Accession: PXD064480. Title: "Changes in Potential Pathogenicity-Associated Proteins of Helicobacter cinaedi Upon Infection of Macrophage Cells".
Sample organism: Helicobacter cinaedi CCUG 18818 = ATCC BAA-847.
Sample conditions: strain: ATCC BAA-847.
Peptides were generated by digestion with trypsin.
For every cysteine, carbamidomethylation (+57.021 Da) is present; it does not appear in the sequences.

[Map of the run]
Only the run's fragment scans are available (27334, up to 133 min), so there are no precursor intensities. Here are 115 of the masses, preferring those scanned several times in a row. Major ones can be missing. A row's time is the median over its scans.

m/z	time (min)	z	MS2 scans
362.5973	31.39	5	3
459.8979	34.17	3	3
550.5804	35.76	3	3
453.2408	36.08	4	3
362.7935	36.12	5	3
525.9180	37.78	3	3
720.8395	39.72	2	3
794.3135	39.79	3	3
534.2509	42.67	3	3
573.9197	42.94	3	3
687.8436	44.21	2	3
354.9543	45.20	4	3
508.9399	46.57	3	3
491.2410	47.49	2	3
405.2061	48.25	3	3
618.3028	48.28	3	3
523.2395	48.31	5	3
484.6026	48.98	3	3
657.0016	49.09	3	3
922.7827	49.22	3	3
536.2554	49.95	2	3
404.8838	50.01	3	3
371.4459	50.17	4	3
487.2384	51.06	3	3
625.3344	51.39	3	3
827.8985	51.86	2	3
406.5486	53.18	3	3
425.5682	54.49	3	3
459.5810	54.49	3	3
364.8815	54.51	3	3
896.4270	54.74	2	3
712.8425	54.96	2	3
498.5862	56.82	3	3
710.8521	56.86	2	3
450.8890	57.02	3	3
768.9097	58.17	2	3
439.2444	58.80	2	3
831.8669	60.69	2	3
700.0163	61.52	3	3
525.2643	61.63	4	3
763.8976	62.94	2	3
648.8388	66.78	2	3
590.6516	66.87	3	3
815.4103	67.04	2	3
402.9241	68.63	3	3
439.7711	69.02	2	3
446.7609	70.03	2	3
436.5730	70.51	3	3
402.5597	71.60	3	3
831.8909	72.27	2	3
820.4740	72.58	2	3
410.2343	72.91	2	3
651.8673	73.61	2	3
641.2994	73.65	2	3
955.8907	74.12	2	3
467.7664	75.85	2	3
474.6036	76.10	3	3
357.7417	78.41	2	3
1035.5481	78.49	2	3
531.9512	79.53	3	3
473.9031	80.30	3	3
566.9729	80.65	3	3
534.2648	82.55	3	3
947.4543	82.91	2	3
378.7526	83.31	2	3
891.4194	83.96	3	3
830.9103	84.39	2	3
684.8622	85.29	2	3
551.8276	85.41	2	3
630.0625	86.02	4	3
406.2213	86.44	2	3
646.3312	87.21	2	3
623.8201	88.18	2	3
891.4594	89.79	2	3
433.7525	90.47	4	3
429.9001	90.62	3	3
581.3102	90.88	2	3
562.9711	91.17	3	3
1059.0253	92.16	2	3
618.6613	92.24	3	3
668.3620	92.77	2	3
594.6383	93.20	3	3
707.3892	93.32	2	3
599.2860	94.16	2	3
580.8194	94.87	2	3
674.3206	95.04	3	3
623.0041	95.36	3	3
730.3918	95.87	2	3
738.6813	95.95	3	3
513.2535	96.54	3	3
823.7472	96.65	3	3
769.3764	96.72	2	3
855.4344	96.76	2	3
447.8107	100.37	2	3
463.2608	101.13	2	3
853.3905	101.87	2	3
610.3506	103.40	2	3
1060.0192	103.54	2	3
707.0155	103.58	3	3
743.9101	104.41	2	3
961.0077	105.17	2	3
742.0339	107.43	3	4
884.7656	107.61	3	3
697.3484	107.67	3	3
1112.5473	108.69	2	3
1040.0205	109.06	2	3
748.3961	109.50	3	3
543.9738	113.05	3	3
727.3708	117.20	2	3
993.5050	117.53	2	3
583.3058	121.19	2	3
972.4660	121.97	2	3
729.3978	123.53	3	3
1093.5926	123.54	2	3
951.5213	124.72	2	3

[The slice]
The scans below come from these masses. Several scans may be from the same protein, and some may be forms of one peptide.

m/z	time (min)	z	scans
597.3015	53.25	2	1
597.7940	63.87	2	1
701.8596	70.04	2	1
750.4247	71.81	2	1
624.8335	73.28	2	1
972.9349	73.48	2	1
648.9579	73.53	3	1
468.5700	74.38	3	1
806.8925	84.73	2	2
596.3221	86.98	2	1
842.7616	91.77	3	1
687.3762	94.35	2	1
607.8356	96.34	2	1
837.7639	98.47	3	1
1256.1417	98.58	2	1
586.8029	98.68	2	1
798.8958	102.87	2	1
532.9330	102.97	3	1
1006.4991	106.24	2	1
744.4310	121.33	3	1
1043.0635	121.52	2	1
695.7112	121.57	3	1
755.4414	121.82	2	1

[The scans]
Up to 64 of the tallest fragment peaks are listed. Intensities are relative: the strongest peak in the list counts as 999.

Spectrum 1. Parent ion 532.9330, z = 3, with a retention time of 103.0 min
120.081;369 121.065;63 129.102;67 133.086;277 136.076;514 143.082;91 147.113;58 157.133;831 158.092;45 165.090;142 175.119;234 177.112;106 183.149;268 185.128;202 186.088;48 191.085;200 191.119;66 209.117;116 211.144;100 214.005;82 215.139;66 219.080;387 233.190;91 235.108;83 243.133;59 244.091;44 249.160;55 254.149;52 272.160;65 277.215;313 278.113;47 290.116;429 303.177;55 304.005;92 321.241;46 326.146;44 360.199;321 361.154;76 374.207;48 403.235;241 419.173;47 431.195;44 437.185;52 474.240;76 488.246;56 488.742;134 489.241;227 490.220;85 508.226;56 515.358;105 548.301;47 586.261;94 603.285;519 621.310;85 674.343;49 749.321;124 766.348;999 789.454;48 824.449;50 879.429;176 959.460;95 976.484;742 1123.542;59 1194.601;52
Sequence: AISMAFPIYNEGQR, probability 0.99
Source protein: Methyl-accepting chemotaxis protein (HCBAA847_1823, A0AAI8QHS2)
Fragment annotation:
Imm-F: 120.081
Imm-Y: 136.076
a2: 157.133
y1-NH3: 158.092
y1: 175.119
int(PI-CO): 183.149
b2: 185.128
int(GQ): 186.088
int(SM-CO): 191.085
int(PI): 211.144
int(SM): 219.080
int(NE): 244.091
b3-H2O: 254.149
b3: 272.160
int(YN): 278.113
int(SMA): 290.116
y2: 303.177
y3: 360.199
int(PIY): 374.207
int(SMAF): 437.185
b5: 474.240
int(PIYN): 488.246
y8++: 488.742
y4: 489.241
y5-NH3: 586.261
y5: 603.285
b6: 621.310
y6-NH3: 749.321
y6: 766.348
y7: 879.429
y8-NH3: 959.460
y8: 976.484

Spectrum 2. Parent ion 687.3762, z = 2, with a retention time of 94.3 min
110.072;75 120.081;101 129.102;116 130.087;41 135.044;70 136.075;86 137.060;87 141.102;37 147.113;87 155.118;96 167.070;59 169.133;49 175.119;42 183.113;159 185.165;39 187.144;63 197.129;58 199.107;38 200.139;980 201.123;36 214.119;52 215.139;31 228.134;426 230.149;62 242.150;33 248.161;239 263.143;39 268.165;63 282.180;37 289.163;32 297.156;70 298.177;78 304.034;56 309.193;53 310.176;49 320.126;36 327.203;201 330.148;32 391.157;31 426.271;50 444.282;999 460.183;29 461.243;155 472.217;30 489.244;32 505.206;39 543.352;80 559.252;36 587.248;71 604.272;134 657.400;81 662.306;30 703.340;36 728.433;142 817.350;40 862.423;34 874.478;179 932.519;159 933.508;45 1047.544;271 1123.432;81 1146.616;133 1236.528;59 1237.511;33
Sequence: NLVDGFANVPVTK, probability 0.99
Source protein: Methyl-accepting chemotaxis protein (HCBAA847_1823, A0AAI8QHS2)
Fragment annotation:
Imm-F: 120.081
y1-H2O: 129.102
y1-NH3: 130.087
y1: 147.113
int(VP-CO): 169.133
int(VT-H2O): 183.113
int(VP): 197.129
a2: 200.139
int(VT): 201.123
int(NV): 214.119
b2: 228.134
y2-H2O: 230.149
y2: 248.161
int(PVT): 298.177
b3-H2O: 309.193
b3-NH3: 310.176
int(DGF): 320.126
b3: 327.203
y4-H2O: 426.271
y4: 444.282
y5: 543.352
y7: 728.433
y9: 932.519
y10: 1047.544
y11: 1146.616

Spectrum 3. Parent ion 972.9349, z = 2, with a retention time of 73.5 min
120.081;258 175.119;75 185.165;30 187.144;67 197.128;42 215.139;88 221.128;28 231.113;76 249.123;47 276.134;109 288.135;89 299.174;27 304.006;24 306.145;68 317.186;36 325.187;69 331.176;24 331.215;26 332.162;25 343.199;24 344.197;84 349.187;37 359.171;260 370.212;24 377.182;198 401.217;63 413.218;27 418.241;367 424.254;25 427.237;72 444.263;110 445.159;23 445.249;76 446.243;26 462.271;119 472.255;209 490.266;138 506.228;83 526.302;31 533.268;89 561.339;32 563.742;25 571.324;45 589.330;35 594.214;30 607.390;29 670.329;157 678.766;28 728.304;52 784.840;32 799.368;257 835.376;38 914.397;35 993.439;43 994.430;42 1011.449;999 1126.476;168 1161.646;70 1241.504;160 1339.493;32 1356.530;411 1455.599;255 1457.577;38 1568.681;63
Sequence: AGFTLVDDDPDEHDSGVR, probability 0.99
Source protein: Methyl-accepting chemotaxis protein (HCBAA847_1823, A0AAI8QHS2)
Fragment annotation:
Imm-F: 120.081
y1: 175.119
int(TL-CO): 187.144
int(TL-H2O): 197.128
int(TL): 215.139
int(FT-CO): 221.128
int(FT-H2O): 231.113
int(FT): 249.123
b3: 276.134
int(GFT-H2O): 288.135
int(GFT): 306.145
a4: 349.187
b4-H2O: 359.171
b4: 377.182
y4-NH3: 401.217
y4: 418.241
int(VDDD): 445.159
a5: 462.271
b5-H2O: 472.255
b5: 490.266
y9++: 506.228
y5: 533.268
a6: 561.339
y10++: 563.742
b6-H2O: 571.324
b6: 589.330
int(PDEHD): 594.214
y6: 670.329
y12++: 678.766
y13++: 728.304
y14++: 784.840
y7: 799.368
y15++: 835.376
y8: 914.397
y9-H2O: 993.439
y9-NH3: 994.430
y9: 1011.449
y10: 1126.476
y11: 1241.504
y12-NH3: 1339.493
y12: 1356.530
y13: 1455.599
y14: 1568.681

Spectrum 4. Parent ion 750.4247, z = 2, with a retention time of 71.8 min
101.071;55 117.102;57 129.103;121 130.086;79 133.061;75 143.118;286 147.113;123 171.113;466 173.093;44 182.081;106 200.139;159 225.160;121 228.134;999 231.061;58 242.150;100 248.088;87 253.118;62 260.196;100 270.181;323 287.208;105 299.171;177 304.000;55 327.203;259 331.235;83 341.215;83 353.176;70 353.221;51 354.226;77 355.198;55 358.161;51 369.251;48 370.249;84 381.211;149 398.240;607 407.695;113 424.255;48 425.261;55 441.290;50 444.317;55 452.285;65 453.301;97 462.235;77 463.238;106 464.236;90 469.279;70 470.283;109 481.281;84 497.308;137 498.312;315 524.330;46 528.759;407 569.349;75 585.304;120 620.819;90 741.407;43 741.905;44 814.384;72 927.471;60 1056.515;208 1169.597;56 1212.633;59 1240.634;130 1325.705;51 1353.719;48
Sequence: QLQVRINMEQIK, probability 0.40
Source protein: Uncharacterized protein (HCBAA847_1915, A0AAI8QHV5), if the peptide is right
Fragment annotation:
a1: 101.071
y1-H2O: 129.103
y1-NH3: 130.086
y1: 147.113
b2: 242.150
y2: 260.196
b3-NH3: 353.176
b4: 469.279
b10++: 620.819
prec-H2O++: 741.407
prec-NH3++: 741.905
b10: 1240.634
b11: 1353.719

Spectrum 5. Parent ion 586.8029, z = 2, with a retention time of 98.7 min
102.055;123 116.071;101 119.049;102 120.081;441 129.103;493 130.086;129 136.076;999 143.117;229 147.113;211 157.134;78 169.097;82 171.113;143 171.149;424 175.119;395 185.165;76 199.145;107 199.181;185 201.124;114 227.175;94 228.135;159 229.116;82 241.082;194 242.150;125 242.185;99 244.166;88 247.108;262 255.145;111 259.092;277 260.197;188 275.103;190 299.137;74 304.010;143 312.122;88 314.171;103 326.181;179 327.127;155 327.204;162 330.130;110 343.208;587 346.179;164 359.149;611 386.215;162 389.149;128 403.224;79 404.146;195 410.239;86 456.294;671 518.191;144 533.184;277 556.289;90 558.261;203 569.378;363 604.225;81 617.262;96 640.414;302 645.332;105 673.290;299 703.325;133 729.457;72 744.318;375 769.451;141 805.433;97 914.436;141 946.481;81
Sequence: (-17.03)-QYEEAILPAR, probability 0.99
Source protein: Phosphoribosyltransferase domain-containing protein (HCBAA847_0342, A0AAI8MLS9)
Fragment annotation:
Imm-E: 102.055
Imm-Y: 136.076
y1: 175.119
a2: 247.108
b2: 275.103
int(EEA-H2O): 312.122
int(EAI): 314.171
y3-NH3: 326.181
int(EEA): 330.130
y3: 343.208
b3: 404.146
y4: 456.294
b4: 533.184
y5: 569.378
b5: 604.225
y6: 640.414
y7: 769.451

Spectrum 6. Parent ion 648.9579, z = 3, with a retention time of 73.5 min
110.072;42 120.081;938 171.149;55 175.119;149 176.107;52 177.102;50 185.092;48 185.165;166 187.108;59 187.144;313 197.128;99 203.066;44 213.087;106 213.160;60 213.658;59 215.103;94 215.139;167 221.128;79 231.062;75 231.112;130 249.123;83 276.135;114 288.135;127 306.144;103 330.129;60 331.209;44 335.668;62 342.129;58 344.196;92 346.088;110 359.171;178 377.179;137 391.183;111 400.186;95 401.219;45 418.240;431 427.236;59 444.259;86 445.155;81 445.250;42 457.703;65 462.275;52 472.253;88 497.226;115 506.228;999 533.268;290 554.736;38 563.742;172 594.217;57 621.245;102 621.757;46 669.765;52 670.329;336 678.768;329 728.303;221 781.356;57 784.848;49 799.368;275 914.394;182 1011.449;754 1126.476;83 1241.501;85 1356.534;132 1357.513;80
Same neutral mass as scan 3, at another charge and at about the same time. Shared peaks include that scan's y9++, y10, y10++, y11, y12, y12++, y13++ and y14++.
Sequence: AGFTLVDDDPDEHDSGVR, probability 0.99
Source protein: Methyl-accepting chemotaxis protein (HCBAA847_1823, A0AAI8QHS2)
Fragment annotation:
Imm-H: 110.072
Imm-F: 120.081
y1: 175.119
int(DP-CO): 185.092
int(LV-CO): 185.165
int(VD-CO): 187.108
int(TL-CO): 187.144
int(TL-H2O): 197.128
int(DS): 203.066
int(DP): 213.087
int(LV): 213.160
int(VD): 215.103
int(TL): 215.139
int(FT-CO): 221.128
int(DD): 231.062
int(FT-H2O): 231.112
int(FT): 249.123
b3: 276.135
int(GFT-H2O): 288.135
int(GFT): 306.144
int(VDD): 330.129
y3: 331.209
y6++: 335.668
int(PDE): 342.129
int(DDD): 346.088
b4-H2O: 359.171
b4: 377.179
y7-H2O++: 391.183
y7++: 400.186
y4-NH3: 401.219
y4: 418.240
int(VDDD): 445.155
y8++: 457.703
b5-H2O: 472.253
y9-H2O++: 497.226
y9++: 506.228
y5: 533.268
y10-H2O++: 554.736
y10++: 563.742
int(PDEHD): 594.217
y12-H2O++: 669.765
y6: 670.329
y12++: 678.768
y13++: 728.303
y7-H2O: 781.356
y14++: 784.848
y7: 799.368
y8: 914.394
y9: 1011.449
y10: 1126.476
y11: 1241.501
y12: 1356.534

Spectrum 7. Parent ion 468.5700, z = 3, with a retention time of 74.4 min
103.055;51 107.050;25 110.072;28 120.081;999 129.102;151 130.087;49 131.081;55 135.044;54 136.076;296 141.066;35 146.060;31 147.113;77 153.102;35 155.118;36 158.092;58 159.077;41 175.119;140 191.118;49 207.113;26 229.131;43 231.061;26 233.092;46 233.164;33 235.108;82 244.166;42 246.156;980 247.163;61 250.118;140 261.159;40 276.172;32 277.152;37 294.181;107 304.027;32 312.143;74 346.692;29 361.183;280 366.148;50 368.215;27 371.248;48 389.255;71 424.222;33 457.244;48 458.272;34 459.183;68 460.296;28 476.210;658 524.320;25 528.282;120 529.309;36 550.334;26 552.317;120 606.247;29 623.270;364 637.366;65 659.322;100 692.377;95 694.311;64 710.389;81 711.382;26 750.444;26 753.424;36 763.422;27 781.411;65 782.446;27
Sequence: KFLYASAFN(+0.98)DAR, probability 0.99
Source protein: Methyl-accepting chemotaxis protein (HCBAA847_1823, A0AAI8QHS2)
Fragment annotation:
Imm-F: 120.081
int(AS-CO): 131.081
Imm-Y: 136.076
int(AS-H2O): 141.066
y1-NH3: 158.092
int(AS): 159.077
y1: 175.119
int(YA-CO): 207.113
y2-NH3: 229.131
int(N(+0.98)D): 231.061
int(FL-CO): 233.164
int(YA): 235.108
y2: 246.156
int(FL): 261.159
b2: 276.172
int(LY): 277.152
y5++: 312.143
b6-H2O++: 346.692
y3: 361.183
b3-H2O: 371.248
b3: 389.255
int(FLY): 424.222
y4-NH3: 459.183
y4: 476.210
a4: 524.320
b4: 552.317
y5-NH3: 606.247
b6-H2O: 692.377
y6: 694.311
b6: 710.389
b7-H2O: 763.422

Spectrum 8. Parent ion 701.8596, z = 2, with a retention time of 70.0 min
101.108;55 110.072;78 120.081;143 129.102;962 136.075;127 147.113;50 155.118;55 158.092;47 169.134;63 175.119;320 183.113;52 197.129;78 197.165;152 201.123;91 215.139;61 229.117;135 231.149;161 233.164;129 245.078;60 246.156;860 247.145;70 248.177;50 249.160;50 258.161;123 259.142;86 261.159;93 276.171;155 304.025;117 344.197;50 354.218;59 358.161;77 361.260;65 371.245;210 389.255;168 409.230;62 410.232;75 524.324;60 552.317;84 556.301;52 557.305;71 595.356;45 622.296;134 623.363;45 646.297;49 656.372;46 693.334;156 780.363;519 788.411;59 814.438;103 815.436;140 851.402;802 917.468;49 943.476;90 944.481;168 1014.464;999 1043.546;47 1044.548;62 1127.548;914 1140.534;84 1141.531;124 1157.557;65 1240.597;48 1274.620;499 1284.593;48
Against scan 7, this peptide measures about 0.98 Da lighter. Recurring here: scan 7's b2, b3, b4, y1 and y2. Moved by the same mass: scan 7's y6 to 693.334.
Sequence: KFLYASAFNDAR, probability 0.99
Source protein: Methyl-accepting chemotaxis protein (HCBAA847_1823, A0AAI8QHS2)
Fragment annotation:
a1: 101.108
Imm-F: 120.081
Imm-Y: 136.075
y1-NH3: 158.092
y1: 175.119
int(FL-CO): 233.164
y2: 246.156
a2: 248.177
b2-H2O: 258.161
b2-NH3: 259.142
int(FL): 261.159
b2: 276.171
a3: 361.260
b3-H2O: 371.245
b3: 389.255
a4: 524.324
b4: 552.317
y5: 622.296
y6: 693.334
y7: 780.363
y8: 851.402
y9: 1014.464
y10: 1127.548
b10-NH3: 1140.534
b10: 1157.557
y11: 1274.620

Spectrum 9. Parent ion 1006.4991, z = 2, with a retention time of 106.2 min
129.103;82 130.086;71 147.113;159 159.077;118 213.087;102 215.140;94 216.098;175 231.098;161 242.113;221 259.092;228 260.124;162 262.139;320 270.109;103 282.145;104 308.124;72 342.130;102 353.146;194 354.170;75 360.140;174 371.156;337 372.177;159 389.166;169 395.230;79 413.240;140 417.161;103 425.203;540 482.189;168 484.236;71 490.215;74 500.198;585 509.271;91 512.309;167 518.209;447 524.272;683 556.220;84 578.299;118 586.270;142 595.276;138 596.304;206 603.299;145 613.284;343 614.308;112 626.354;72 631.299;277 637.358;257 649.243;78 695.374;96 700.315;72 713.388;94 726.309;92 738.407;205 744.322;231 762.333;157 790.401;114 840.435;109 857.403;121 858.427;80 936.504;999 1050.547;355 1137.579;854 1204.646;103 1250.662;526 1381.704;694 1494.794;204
Sequence: TGTEEIMLSNPTTIVYDK, probability 0.99
Source protein: Methyl-accepting chemotaxis protein (HCBAA847_1823, A0AAI8QHS2)
Fragment annotation:
y1-H2O: 129.103
y1-NH3: 130.086
y1: 147.113
b2: 159.077
int(TE-H2O): 213.087
int(TI): 215.140
int(TE): 231.098
b3-H2O: 242.113
int(EE): 259.092
b3: 260.124
y2: 262.139
int(TEE-H2O): 342.130
int(TEE): 360.140
b4-H2O: 371.156
int(EEI): 372.177
b4: 389.166
int(PTTI): 413.240
int(GTEE): 417.161
y3: 425.203
a5: 490.215
b5-H2O: 500.198
int(PTTIV): 512.309
b5: 518.209
y4: 524.272
a6: 603.299
b6-H2O: 613.284
b6: 631.299
y5: 637.358
y6: 738.407
b7-H2O: 744.322
b7: 762.333
b8-H2O: 857.403
y8: 936.504
y9: 1050.547
y10: 1137.579
y11: 1250.662
y12: 1381.704
y13: 1494.794

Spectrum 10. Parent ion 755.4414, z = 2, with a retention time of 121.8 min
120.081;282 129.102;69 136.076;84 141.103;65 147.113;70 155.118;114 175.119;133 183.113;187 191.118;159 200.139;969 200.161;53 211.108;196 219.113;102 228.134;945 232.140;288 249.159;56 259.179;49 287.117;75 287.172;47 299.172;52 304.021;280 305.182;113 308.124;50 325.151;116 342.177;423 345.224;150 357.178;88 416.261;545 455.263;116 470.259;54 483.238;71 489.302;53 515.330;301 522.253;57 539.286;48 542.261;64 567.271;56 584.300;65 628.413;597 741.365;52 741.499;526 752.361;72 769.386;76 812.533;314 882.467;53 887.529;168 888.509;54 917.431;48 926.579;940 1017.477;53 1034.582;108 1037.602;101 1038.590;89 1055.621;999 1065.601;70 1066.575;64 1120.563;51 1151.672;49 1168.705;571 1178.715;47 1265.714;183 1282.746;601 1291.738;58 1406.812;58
Sequence: NLNLENAILVAIGR, probability 0.99
Source protein: Phosphoribosyltransferase domain-containing protein (HCBAA847_0342, A0AAI8MLS9)
Fragment annotation:
y1: 175.119
a2: 200.139
b2-NH3: 211.108
b2: 228.134
y2: 232.140
int(NAI): 299.172
b3-NH3: 325.151
b3: 342.177
y3: 345.224
int(NLE): 357.178
y4: 416.261
b4: 455.263
int(LNLE): 470.259
y5: 515.330
b5: 584.300
y6: 628.413
y7: 741.499
b7-NH3: 752.361
b7: 769.386
y8: 812.533
b8: 882.467
y9: 926.579
y10-H2O: 1037.602
y10-NH3: 1038.590
y10: 1055.621
y11-NH3: 1151.672
y11: 1168.705
y12-NH3: 1265.714
y12: 1282.746

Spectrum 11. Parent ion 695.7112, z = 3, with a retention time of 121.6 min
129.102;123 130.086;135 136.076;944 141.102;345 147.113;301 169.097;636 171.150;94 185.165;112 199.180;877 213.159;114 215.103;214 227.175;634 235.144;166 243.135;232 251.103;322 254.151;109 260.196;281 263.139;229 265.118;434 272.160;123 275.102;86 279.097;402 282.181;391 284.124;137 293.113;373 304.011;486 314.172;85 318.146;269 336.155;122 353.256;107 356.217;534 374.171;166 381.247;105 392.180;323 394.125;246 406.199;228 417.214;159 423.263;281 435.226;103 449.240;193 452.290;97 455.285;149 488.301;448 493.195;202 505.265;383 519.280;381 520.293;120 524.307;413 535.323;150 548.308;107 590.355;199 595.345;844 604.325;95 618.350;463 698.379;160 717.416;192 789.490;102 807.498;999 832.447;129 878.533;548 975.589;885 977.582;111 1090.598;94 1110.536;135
Sequence: LLEYVVDYDPAIVATYIK, probability 0.99
Source protein: Methyl-accepting chemotaxis protein (HCBAA847_1823, A0AAI8QHS2)
Fragment annotation:
y1-H2O: 129.102
y1-NH3: 130.086
Imm-Y: 136.076
int(PA-CO): 141.102
y1: 147.113
int(PA): 169.097
int(IV-CO): 185.165
a2: 199.180
int(IV): 213.159
int(VD): 215.103
b2: 227.175
int(YV-CO): 235.144
int(LE): 243.135
int(DY-CO): 251.103
int(VAT-H2O): 254.151
y2: 260.196
int(YV): 263.139
int(TY): 265.118
int(VAT): 272.160
int(EY-H2O): 275.102
int(DY): 279.097
int(PAI): 282.181
int(DPA): 284.124
int(EY): 293.113
int(VVD): 314.172
int(ATY-H2O): 318.146
int(ATY): 336.155
b3: 356.217
int(EYV-H2O): 374.171
int(PAIV): 381.247
int(EYV): 392.180
int(DYD): 394.125
int(LEY): 406.199
y3: 423.263
int(VATY): 435.226
int(ATYI): 449.240
y9++: 488.301
int(VDYD): 493.195
int(LEYV): 505.265
b4: 519.280
y4: 524.307
a5: 590.355
y5: 595.345
b5: 618.350
b6: 717.416
y7-H2O: 789.490
y7: 807.498
b7: 832.447
y8: 878.533
y9: 975.589
b9: 1110.536

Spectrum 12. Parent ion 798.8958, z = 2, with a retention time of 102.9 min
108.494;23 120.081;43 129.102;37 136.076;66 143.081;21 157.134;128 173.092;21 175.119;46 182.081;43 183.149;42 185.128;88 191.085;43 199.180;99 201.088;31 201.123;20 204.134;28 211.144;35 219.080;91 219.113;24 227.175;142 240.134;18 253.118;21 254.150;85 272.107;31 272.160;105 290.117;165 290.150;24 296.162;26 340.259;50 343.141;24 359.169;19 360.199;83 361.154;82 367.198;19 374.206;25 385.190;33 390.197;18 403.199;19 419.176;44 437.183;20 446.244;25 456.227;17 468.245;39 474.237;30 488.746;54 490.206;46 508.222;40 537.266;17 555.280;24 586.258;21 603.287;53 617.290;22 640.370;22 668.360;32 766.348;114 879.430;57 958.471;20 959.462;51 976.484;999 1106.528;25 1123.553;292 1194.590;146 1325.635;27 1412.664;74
Same neutral mass as scan 1, in a different charge state and at about the same time. The peaks in common include scan 1's b5, y1, y3, y5, y6, y7, y8 and y8++.
Sequence: AISMAFPIYNEGQR, probability 0.99
Source protein: Methyl-accepting chemotaxis protein (HCBAA847_1823, A0AAI8QHS2)
Fragment annotation:
Imm-F: 120.081
Imm-Y: 136.076
a2: 157.134
y1: 175.119
int(PI-CO): 183.149
b2: 185.128
int(SM-CO): 191.085
int(IS): 201.123
int(PI): 211.144
int(SM): 219.080
int(AF): 219.113
b3-H2O: 254.150
int(SMA-H2O): 272.107
b3: 272.160
int(SMA): 290.117
y3: 360.199
int(PIY): 374.206
b4-H2O: 385.190
b4: 403.199
int(SMAF): 437.183
a5: 446.244
b5-H2O: 456.227
b5: 474.237
y8++: 488.746
y5-NH3: 586.258
y5: 603.287
int(PIYNE): 617.290
y6: 766.348
y7: 879.430
y8-H2O: 958.471
y8-NH3: 959.462
y8: 976.484
y9-NH3: 1106.528
y9: 1123.553
y10: 1194.590
y11: 1325.635
y12: 1412.664

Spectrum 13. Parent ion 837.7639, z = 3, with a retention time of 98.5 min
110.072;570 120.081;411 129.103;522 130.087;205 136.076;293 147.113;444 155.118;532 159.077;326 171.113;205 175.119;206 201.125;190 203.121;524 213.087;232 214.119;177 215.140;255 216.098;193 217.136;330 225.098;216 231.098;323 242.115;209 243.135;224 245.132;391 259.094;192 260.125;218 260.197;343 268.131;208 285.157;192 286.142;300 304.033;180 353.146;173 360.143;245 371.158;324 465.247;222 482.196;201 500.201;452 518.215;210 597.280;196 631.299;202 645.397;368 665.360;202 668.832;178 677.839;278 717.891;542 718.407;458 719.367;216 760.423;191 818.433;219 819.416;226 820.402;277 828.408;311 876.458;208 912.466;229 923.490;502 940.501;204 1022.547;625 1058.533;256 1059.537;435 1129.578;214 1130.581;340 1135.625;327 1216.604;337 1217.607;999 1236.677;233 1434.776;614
Sequence: TGTEEIMLSNPTTIVYDKQEIK with an M+1 precursor, probability 0.99
Source protein: Methyl-accepting chemotaxis protein (HCBAA847_1823, A0AAI8QHS2)
Fragment annotation:
y1-H2O: 129.103
y1-NH3: 130.087
Imm-Y: 136.076
y1: 147.113
b2: 159.077
b3-H2O: 242.115
b3: 260.125
y2: 260.197
int(TEE): 360.143
b4-H2O: 371.158
b5-H2O: 500.201
b5: 518.215
b6: 631.299
y5: 645.397
y12++: 717.891
y6: 760.423
y14++: 818.433
y7: 923.490
y16++: 940.501
y8: 1022.547
y9: 1135.625
y10: 1236.677
y12: 1434.776

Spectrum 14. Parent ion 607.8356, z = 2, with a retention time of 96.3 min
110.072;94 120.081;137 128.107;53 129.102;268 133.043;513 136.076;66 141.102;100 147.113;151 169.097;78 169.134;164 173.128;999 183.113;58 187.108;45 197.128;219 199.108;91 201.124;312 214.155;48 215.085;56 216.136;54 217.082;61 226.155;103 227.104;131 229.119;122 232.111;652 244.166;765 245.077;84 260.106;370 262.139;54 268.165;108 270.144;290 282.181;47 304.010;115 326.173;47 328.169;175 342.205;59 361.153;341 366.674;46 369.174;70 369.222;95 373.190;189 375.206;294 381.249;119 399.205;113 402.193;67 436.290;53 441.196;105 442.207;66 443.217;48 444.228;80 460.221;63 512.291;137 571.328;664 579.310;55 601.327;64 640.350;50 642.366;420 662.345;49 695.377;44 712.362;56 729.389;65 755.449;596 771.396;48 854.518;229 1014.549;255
Sequence: SICVLAPVMPK, probability 0.99
Source protein: Phosphoribosyltransferase domain-containing protein (HCBAA847_0342, A0AAI8MLS9)
Fragment annotation:
y1-H2O: 129.102
Imm-C(cam): 133.043
int(AP-CO): 141.102
y1: 147.113
int(AP): 169.097
int(PV-CO): 169.134
a2: 173.128
b2-H2O: 183.113
int(PV): 197.128
b2: 201.124
y2-H2O: 226.155
int(CV-CO): 232.111
y2: 244.166
int(CV): 260.106
int(APV): 268.165
int(LAP): 282.181
int(PVM): 328.169
b3: 361.153
int(ICV): 373.190
y3: 375.206
int(VLAP): 381.249
int(APVM): 399.205
b4-H2O: 442.207
int(CVLA): 444.228
b4: 460.221
y5: 571.328
y6: 642.366
y7: 755.449
y8: 854.518
y9: 1014.549

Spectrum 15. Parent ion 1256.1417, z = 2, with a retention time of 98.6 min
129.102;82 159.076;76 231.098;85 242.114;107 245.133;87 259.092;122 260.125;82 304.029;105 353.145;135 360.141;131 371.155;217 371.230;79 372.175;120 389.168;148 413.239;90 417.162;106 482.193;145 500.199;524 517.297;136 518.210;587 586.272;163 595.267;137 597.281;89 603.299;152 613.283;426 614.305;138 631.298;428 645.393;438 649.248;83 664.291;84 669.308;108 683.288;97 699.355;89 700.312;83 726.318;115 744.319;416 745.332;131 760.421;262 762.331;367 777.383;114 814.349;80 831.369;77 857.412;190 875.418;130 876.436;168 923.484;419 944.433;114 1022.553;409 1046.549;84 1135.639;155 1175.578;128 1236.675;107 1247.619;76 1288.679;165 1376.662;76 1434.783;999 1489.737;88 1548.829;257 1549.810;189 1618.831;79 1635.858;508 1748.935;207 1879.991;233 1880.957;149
Sequence: TGTEEIMLSNPTTIVYDKQEIK with an M+1 precursor, probability 0.99
Source protein: Methyl-accepting chemotaxis protein (HCBAA847_1823, A0AAI8QHS2)
Fragment annotation:
y1-H2O: 129.102
b2: 159.076
int(TE): 231.098
b3-H2O: 242.114
int(IM): 245.133
int(EE): 259.092
b3: 260.125
int(TEE): 360.141
b4-H2O: 371.155
y3-H2O: 371.230
int(EEI): 372.175
b4: 389.168
int(PTTI): 413.239
int(GTEE): 417.162
b5-H2O: 500.199
y4: 517.297
b5: 518.210
a6: 603.299
b6-H2O: 613.283
b6: 631.298
y5: 645.393
b7-H2O: 744.319
y6: 760.421
b7: 762.331
b8-H2O: 857.412
b8: 875.418
y7: 923.484
b9-H2O: 944.433
y8: 1022.553
y9: 1135.639
y10: 1236.675
y12: 1434.783
y13: 1548.829
y14-NH3: 1618.831
y14: 1635.858
y15: 1748.935
y16: 1879.991

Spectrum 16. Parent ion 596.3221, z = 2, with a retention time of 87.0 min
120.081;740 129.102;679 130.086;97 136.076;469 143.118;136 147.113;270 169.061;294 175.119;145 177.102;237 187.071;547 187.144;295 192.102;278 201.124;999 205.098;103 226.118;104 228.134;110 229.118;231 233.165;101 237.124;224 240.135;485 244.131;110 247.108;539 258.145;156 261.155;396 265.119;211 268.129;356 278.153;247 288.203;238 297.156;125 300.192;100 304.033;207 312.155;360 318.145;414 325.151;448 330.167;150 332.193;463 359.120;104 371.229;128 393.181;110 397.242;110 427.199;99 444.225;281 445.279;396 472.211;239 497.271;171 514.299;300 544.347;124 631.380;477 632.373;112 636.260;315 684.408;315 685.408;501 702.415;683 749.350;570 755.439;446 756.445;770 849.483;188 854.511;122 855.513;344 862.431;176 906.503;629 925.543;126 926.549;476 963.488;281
Sequence: EGVGFASVLANK, probability 0.99
Source protein: Phosphoribosyltransferase domain-containing protein (HCBAA847_0342, A0AAI8MLS9)
Fragment annotation:
Imm-F: 120.081
y1-H2O: 129.102
y1-NH3: 130.086
y1: 147.113
b2-H2O: 169.061
b2: 187.071
y2-NH3: 244.131
a3: 258.145
y2: 261.155
b3-H2O: 268.129
int(SVL): 300.192
b4-H2O: 325.151
y3: 332.193
int(ASVL): 371.229
y4: 445.279
y5: 544.347
y6: 631.380
y7-H2O: 684.408
y7: 702.415
y8: 849.483
y9: 906.503
Further peaks fit a co-eluting peptide: YTAVAGIPELR, charge 2, m/z 595.33; its peaks: y1 175.119, b2 265.119, y2 288.203, y4 514.299, y7 755.439, y8 854.511, y9 925.543

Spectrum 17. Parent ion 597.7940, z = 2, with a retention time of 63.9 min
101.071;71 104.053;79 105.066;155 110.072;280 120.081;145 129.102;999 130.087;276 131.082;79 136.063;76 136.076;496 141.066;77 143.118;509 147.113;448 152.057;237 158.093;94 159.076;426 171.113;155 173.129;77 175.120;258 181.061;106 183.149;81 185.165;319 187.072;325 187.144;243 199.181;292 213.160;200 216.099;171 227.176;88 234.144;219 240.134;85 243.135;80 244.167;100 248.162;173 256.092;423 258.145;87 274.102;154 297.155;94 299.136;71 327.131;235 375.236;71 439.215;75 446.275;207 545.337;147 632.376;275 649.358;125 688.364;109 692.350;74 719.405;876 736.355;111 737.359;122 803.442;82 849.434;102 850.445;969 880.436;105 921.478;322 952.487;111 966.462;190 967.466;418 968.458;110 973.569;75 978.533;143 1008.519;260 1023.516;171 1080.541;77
Sequence: N(+0.98)ASAMSSVALSR, probability 0.95
Source protein: Methyl-accepting chemotaxis protein (HCBAA847_1823, A0AAI8QHS2)
Fragment annotation:
Imm-M: 104.053
y1-NH3: 158.093
a2: 159.076
y1: 175.120
b2: 187.072
int(SVA-H2O): 240.134
b3-H2O: 256.092
int(SVA): 258.145
b3: 274.102
b4-H2O: 327.131
y3: 375.236
y4: 446.275
y5: 545.337
y6: 632.376
y7: 719.405
y8: 850.445
y9: 921.478
y10: 1008.519

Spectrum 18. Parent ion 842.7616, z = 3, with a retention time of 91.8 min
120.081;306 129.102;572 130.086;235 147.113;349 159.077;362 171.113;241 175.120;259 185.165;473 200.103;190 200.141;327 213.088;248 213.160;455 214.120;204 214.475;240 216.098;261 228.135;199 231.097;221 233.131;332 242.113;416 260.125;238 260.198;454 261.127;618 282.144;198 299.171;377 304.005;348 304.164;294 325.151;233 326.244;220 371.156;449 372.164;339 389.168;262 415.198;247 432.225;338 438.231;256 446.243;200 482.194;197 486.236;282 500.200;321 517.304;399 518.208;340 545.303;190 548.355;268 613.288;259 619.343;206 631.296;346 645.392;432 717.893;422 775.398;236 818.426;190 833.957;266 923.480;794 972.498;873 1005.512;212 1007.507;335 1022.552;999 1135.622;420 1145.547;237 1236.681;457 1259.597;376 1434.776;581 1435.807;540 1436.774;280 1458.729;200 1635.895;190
Against scan 9, the neutral mass is about 514.28 Da heavier. The peaks in common include that scan's b2, b3, b4, b5, b6 and y1.
Sequence: TGTEEIM(+15.99)LSNPTTIVYDKQEIK, probability 0.99
Source protein: Methyl-accepting chemotaxis protein (HCBAA847_1823, A0AAI8QHS2)
Fragment annotation:
y1-H2O: 129.102
y1-NH3: 130.086
y1: 147.113
b2: 159.077
int(IV-CO): 185.165
int(TE-H2O): 213.088
int(IV): 213.160
int(TE): 231.097
int(IM(+15.99)-CO): 233.131
b3-H2O: 242.113
b3: 260.125
y2: 260.198
int(IM(+15.99)): 261.127
b4-H2O: 371.156
b4: 389.168
b5-H2O: 500.200
y4: 517.304
b5: 518.208
b6-H2O: 613.288
b6: 631.296
y5: 645.392
y12++: 717.893
y14++: 818.426
y7: 923.480
y8-NH3: 1005.512
y8: 1022.552
y9: 1135.622
y10: 1236.681
y12: 1434.776

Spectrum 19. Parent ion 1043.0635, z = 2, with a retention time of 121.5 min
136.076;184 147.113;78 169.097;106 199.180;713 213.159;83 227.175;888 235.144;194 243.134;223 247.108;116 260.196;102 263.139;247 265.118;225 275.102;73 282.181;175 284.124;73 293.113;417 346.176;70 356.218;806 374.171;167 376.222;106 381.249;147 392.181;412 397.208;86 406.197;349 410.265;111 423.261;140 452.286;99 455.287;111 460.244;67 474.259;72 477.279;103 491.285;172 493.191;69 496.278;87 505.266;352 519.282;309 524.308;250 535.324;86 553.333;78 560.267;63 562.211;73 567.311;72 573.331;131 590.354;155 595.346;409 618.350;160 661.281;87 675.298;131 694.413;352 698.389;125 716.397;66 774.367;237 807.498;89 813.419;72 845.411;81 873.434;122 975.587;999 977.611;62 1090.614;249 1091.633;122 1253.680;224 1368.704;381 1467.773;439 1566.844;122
Same neutral mass as scan 11, in a different charge state and at about the same time. Recurring here: that scan's b5, y1, y2, y3, y4, y5, y7 and y9.
Sequence: LLEYVVDYDPAIVATYIK, probability 0.99
Source protein: Methyl-accepting chemotaxis protein (HCBAA847_1823, A0AAI8QHS2)
Fragment annotation:
Imm-Y: 136.076
y1: 147.113
int(PA): 169.097
a2: 199.180
int(IV): 213.159
b2: 227.175
int(YV-CO): 235.144
int(LE): 243.134
int(TY-H2O): 247.108
y2: 260.196
int(YV): 263.139
int(TY): 265.118
int(EY-H2O): 275.102
int(PAI): 282.181
int(DPA): 284.124
int(EY): 293.113
b3: 356.218
int(EYV-H2O): 374.171
int(PAIV): 381.249
int(EYV): 392.181
int(DPAI): 397.208
int(LEY): 406.197
y3: 423.261
int(PAIVA): 452.286
a4: 491.285
int(VDYD): 493.191
int(LEYV): 505.266
b4: 519.282
y4: 524.308
int(PAIVAT): 553.333
a5: 590.354
y5: 595.346
b5: 618.350
y6: 694.413
y7: 807.498
y9: 975.587
y10: 1090.614
y11: 1253.680
y12: 1368.704
y13: 1467.773
y14: 1566.844

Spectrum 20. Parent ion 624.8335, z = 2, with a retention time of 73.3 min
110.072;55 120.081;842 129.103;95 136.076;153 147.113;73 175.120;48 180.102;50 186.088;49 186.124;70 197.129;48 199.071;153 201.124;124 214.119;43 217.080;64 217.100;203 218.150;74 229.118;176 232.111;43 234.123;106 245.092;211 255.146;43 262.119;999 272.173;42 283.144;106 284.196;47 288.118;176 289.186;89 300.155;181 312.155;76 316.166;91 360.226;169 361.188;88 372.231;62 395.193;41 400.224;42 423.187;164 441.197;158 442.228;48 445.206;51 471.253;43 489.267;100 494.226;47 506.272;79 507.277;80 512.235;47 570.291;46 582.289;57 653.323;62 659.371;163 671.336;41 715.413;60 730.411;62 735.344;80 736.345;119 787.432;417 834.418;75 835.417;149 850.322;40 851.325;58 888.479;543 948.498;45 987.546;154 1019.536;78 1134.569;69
Sequence: FNVTGAGLEAAAK, probability 0.99
Source protein: Methyl-accepting chemotaxis protein (HCBAA847_1823, A0AAI8QHS2)
Fragment annotation:
Imm-F: 120.081
y1-H2O: 129.103
y1: 147.113
int(GAG): 186.088
int(NV-CO): 186.124
y2-NH3: 201.124
int(NV): 214.119
y2: 218.150
a2: 234.123
b2-NH3: 245.092
b2: 262.119
y3: 289.186
int(GLE): 300.155
y4: 360.226
b3: 361.188
b4-NH3: 445.206
y5-H2O: 471.253
y5: 489.267
y7: 659.371
y8: 730.411
y9: 787.432
y10: 888.479
y11: 987.546

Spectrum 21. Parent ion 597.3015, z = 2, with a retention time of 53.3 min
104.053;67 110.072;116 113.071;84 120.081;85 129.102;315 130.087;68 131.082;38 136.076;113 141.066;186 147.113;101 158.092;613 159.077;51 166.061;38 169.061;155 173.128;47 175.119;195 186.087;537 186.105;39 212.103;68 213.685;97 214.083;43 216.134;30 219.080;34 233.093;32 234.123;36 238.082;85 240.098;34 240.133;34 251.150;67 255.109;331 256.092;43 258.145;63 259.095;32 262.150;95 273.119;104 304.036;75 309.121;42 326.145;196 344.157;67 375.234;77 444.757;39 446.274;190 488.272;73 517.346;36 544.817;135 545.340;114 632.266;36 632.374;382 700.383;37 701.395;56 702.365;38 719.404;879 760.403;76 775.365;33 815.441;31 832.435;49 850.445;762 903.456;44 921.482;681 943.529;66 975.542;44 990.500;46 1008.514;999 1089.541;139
Compared with scan 17, this peptide measures about 0.98 Da lighter. Shared peaks include scan 17's y3, y4, y5, y6, y7, y8, y9 and y10. Shifted by that mass: that scan's b2 to 186.087, b3 to 273.119.
Sequence: NASAMSSVALSR, probability 0.99
Source protein: Methyl-accepting chemotaxis protein (HCBAA847_1823, A0AAI8QHS2)
Fragment annotation:
Imm-M: 104.053
int(AS-CO): 131.082
int(AS-H2O): 141.066
a2: 158.092
int(AS): 159.077
b2-NH3: 169.061
y1: 175.119
b2: 186.087
int(MS): 219.080
int(SVA-H2O): 240.133
b3-H2O: 255.109
b3-NH3: 256.092
int(SVA): 258.145
y2: 262.150
b3: 273.119
b4-H2O: 326.145
b4: 344.157
y3: 375.234
y4: 446.274
y5: 545.340
y6: 632.374
y7-H2O: 701.395
y7: 719.404
y8-H2O: 832.435
y8: 850.445
y9: 921.482
y10-H2O: 990.500
y10: 1008.514

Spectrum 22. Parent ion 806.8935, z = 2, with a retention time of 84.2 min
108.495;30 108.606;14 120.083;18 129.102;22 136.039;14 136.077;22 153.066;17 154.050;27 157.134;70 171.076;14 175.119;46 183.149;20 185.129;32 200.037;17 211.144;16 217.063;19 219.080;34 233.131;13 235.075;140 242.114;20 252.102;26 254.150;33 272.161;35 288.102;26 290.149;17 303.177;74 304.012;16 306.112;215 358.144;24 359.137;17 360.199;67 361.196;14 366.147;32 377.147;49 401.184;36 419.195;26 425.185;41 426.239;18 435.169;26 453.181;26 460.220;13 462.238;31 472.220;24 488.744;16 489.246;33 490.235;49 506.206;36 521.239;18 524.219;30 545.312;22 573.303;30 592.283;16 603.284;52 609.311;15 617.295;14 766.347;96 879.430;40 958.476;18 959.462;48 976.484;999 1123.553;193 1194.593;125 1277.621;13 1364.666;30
Compared with scan 1, this peptide measures about 16.00 Da heavier. Recurring here: scan 1's y2, y3, y4, y5, y6, y7, y8 and y8++. Shifted by that mass: that scan's b5 to 490.235.
Sequence: AISM(+15.99)AFPIYNEGQR, probability 0.99
Source protein: Methyl-accepting chemotaxis protein (HCBAA847_1823, A0AAI8QHS2)
Fragment annotation:
Imm-F: 120.083
Imm-Y: 136.077
a2: 157.134
y1: 175.119
int(PI-CO): 183.149
b2: 185.129
int(PI): 211.144
int(SM(+15.99)-H2O): 217.063
int(M(+15.99)A): 219.080
int(SM(+15.99)): 235.075
b3-H2O: 254.150
b3: 272.161
int(SM(+15.99)A-H2O): 288.102
y2: 303.177
int(SM(+15.99)A): 306.112
y3: 360.199
int(M(+15.99)AF): 366.147
b4-H2O: 401.184
b4: 419.195
int(SM(+15.99)AF): 453.181
a5: 462.238
b5-H2O: 472.220
y8++: 488.744
y4: 489.246
b5: 490.235
b6-CH4SO: 573.303
y5: 603.284
int(PIYNE): 617.295
y6: 766.347
y7: 879.430
y8-H2O: 958.476
y8-NH3: 959.462
y8: 976.484
y9: 1123.553
y10: 1194.593
y11-CH4SO: 1277.621
y12-CH4SO: 1364.666

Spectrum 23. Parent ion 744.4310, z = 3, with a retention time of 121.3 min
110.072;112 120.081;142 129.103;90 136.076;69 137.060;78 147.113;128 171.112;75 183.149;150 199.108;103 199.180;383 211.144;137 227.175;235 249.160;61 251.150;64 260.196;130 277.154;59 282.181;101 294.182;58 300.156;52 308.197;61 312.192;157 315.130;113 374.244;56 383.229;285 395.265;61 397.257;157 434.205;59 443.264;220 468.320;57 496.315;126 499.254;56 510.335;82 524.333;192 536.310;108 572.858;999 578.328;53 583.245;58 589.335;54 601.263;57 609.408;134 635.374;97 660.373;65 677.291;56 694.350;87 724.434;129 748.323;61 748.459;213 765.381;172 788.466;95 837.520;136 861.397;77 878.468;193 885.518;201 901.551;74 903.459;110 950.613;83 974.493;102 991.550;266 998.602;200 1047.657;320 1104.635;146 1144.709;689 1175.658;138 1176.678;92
Sequence: IIFSQAQDALPPLLDVIHIK, probability 0.99
Source protein: Phosphoribosyltransferase domain-containing protein (HCBAA847_0342, A0AAI8MLS9)
Fragment annotation:
Imm-H: 110.072
Imm-F: 120.081
y1-H2O: 129.103
y1: 147.113
int(LP-CO): 183.149
a2: 199.180
int(LP): 211.144
b2: 227.175
int(IH): 251.150
y2: 260.196
int(ALP): 282.181
int(DAL): 300.156
int(LPP): 308.197
int(AQD): 315.130
b3: 374.244
y3: 397.257
int(FSQA): 434.205
b4-H2O: 443.264
y4: 510.335
y9++: 524.333
int(PPLLD): 536.310
y10++: 572.858
b5: 589.335
y5: 609.408
int(PPLLDV): 635.374
b6: 660.373
y6: 724.434
y7: 837.520
b8: 903.459
y8: 950.613
b9: 974.493
y9: 1047.657
y10: 1144.709

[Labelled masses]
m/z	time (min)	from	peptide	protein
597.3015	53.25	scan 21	NASAMSSVALSR	Methyl-accepting chemotaxis protein (A0AAI8QHS2)
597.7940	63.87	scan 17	N(+0.98)ASAMSSVALSR	Methyl-accepting chemotaxis protein (A0AAI8QHS2)
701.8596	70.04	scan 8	KFLYASAFNDAR	Methyl-accepting chemotaxis protein (A0AAI8QHS2)
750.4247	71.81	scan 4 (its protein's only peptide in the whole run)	QLQVRINMEQIK (only a guess)	Uncharacterized protein (A0AAI8QHV5), if the peptide is right (rests on one peptide)
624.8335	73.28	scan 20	FNVTGAGLEAAAK	Methyl-accepting chemotaxis protein (A0AAI8QHS2)
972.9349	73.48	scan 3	AGFTLVDDDPDEHDSGVR	Methyl-accepting chemotaxis protein (A0AAI8QHS2)
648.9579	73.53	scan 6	AGFTLVDDDPDEHDSGVR	Methyl-accepting chemotaxis protein (A0AAI8QHS2)
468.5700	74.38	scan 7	KFLYASAFN(+0.98)DAR	Methyl-accepting chemotaxis protein (A0AAI8QHS2)
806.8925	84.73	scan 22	AISM(+15.99)AFPIYNEGQR	Methyl-accepting chemotaxis protein (A0AAI8QHS2)
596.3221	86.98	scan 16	EGVGFASVLANK	Phosphoribosyltransferase domain-containing protein (A0AAI8MLS9)
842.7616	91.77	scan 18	TGTEEIM(+15.99)LSNPTTIVYDKQEIK	Methyl-accepting chemotaxis protein (A0AAI8QHS2)
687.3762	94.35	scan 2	NLVDGFANVPVTK	Methyl-accepting chemotaxis protein (A0AAI8QHS2)
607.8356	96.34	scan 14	SICVLAPVMPK	Phosphoribosyltransferase domain-containing protein (A0AAI8MLS9)
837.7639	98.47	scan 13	TGTEEIMLSNPTTIVYDKQEIK with an M+1 precursor	Methyl-accepting chemotaxis protein (A0AAI8QHS2)
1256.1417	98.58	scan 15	TGTEEIMLSNPTTIVYDKQEIK with an M+1 precursor	Methyl-accepting chemotaxis protein (A0AAI8QHS2)
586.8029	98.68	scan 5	(-17.03)-QYEEAILPAR	Phosphoribosyltransferase domain-containing protein (A0AAI8MLS9)
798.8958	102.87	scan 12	AISMAFPIYNEGQR	Methyl-accepting chemotaxis protein (A0AAI8QHS2)
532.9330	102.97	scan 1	AISMAFPIYNEGQR	Methyl-accepting chemotaxis protein (A0AAI8QHS2)
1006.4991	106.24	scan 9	TGTEEIMLSNPTTIVYDK	Methyl-accepting chemotaxis protein (A0AAI8QHS2)
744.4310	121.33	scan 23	IIFSQAQDALPPLLDVIHIK	Phosphoribosyltransferase domain-containing protein (A0AAI8MLS9)
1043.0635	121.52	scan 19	LLEYVVDYDPAIVATYIK	Methyl-accepting chemotaxis protein (A0AAI8QHS2)
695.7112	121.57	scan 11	LLEYVVDYDPAIVATYIK	Methyl-accepting chemotaxis protein (A0AAI8QHS2)
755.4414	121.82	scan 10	NLNLENAILVAIGR	Phosphoribosyltransferase domain-containing protein (A0AAI8MLS9)

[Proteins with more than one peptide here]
- Scans 1, 2, 3, 6, 7, 8, 9, 11, 12, 13, 15, 17, 18, 19, 20, 21 and 22: 9 peptides of Methyl-accepting chemotaxis protein (HCBAA847_1823, A0AAI8QHS2). These scans cover residues 47-58, 64-76, 85-114, 126-143 and 157-205 of its 699 residues.
- Scans 5, 10, 14, 16 and 23: 5 peptides of Phosphoribosyltransferase domain-containing protein (HCBAA847_0342, A0AAI8MLS9). These scans cover residues 4-49, 105-114 and 158-168 of its 224 residues.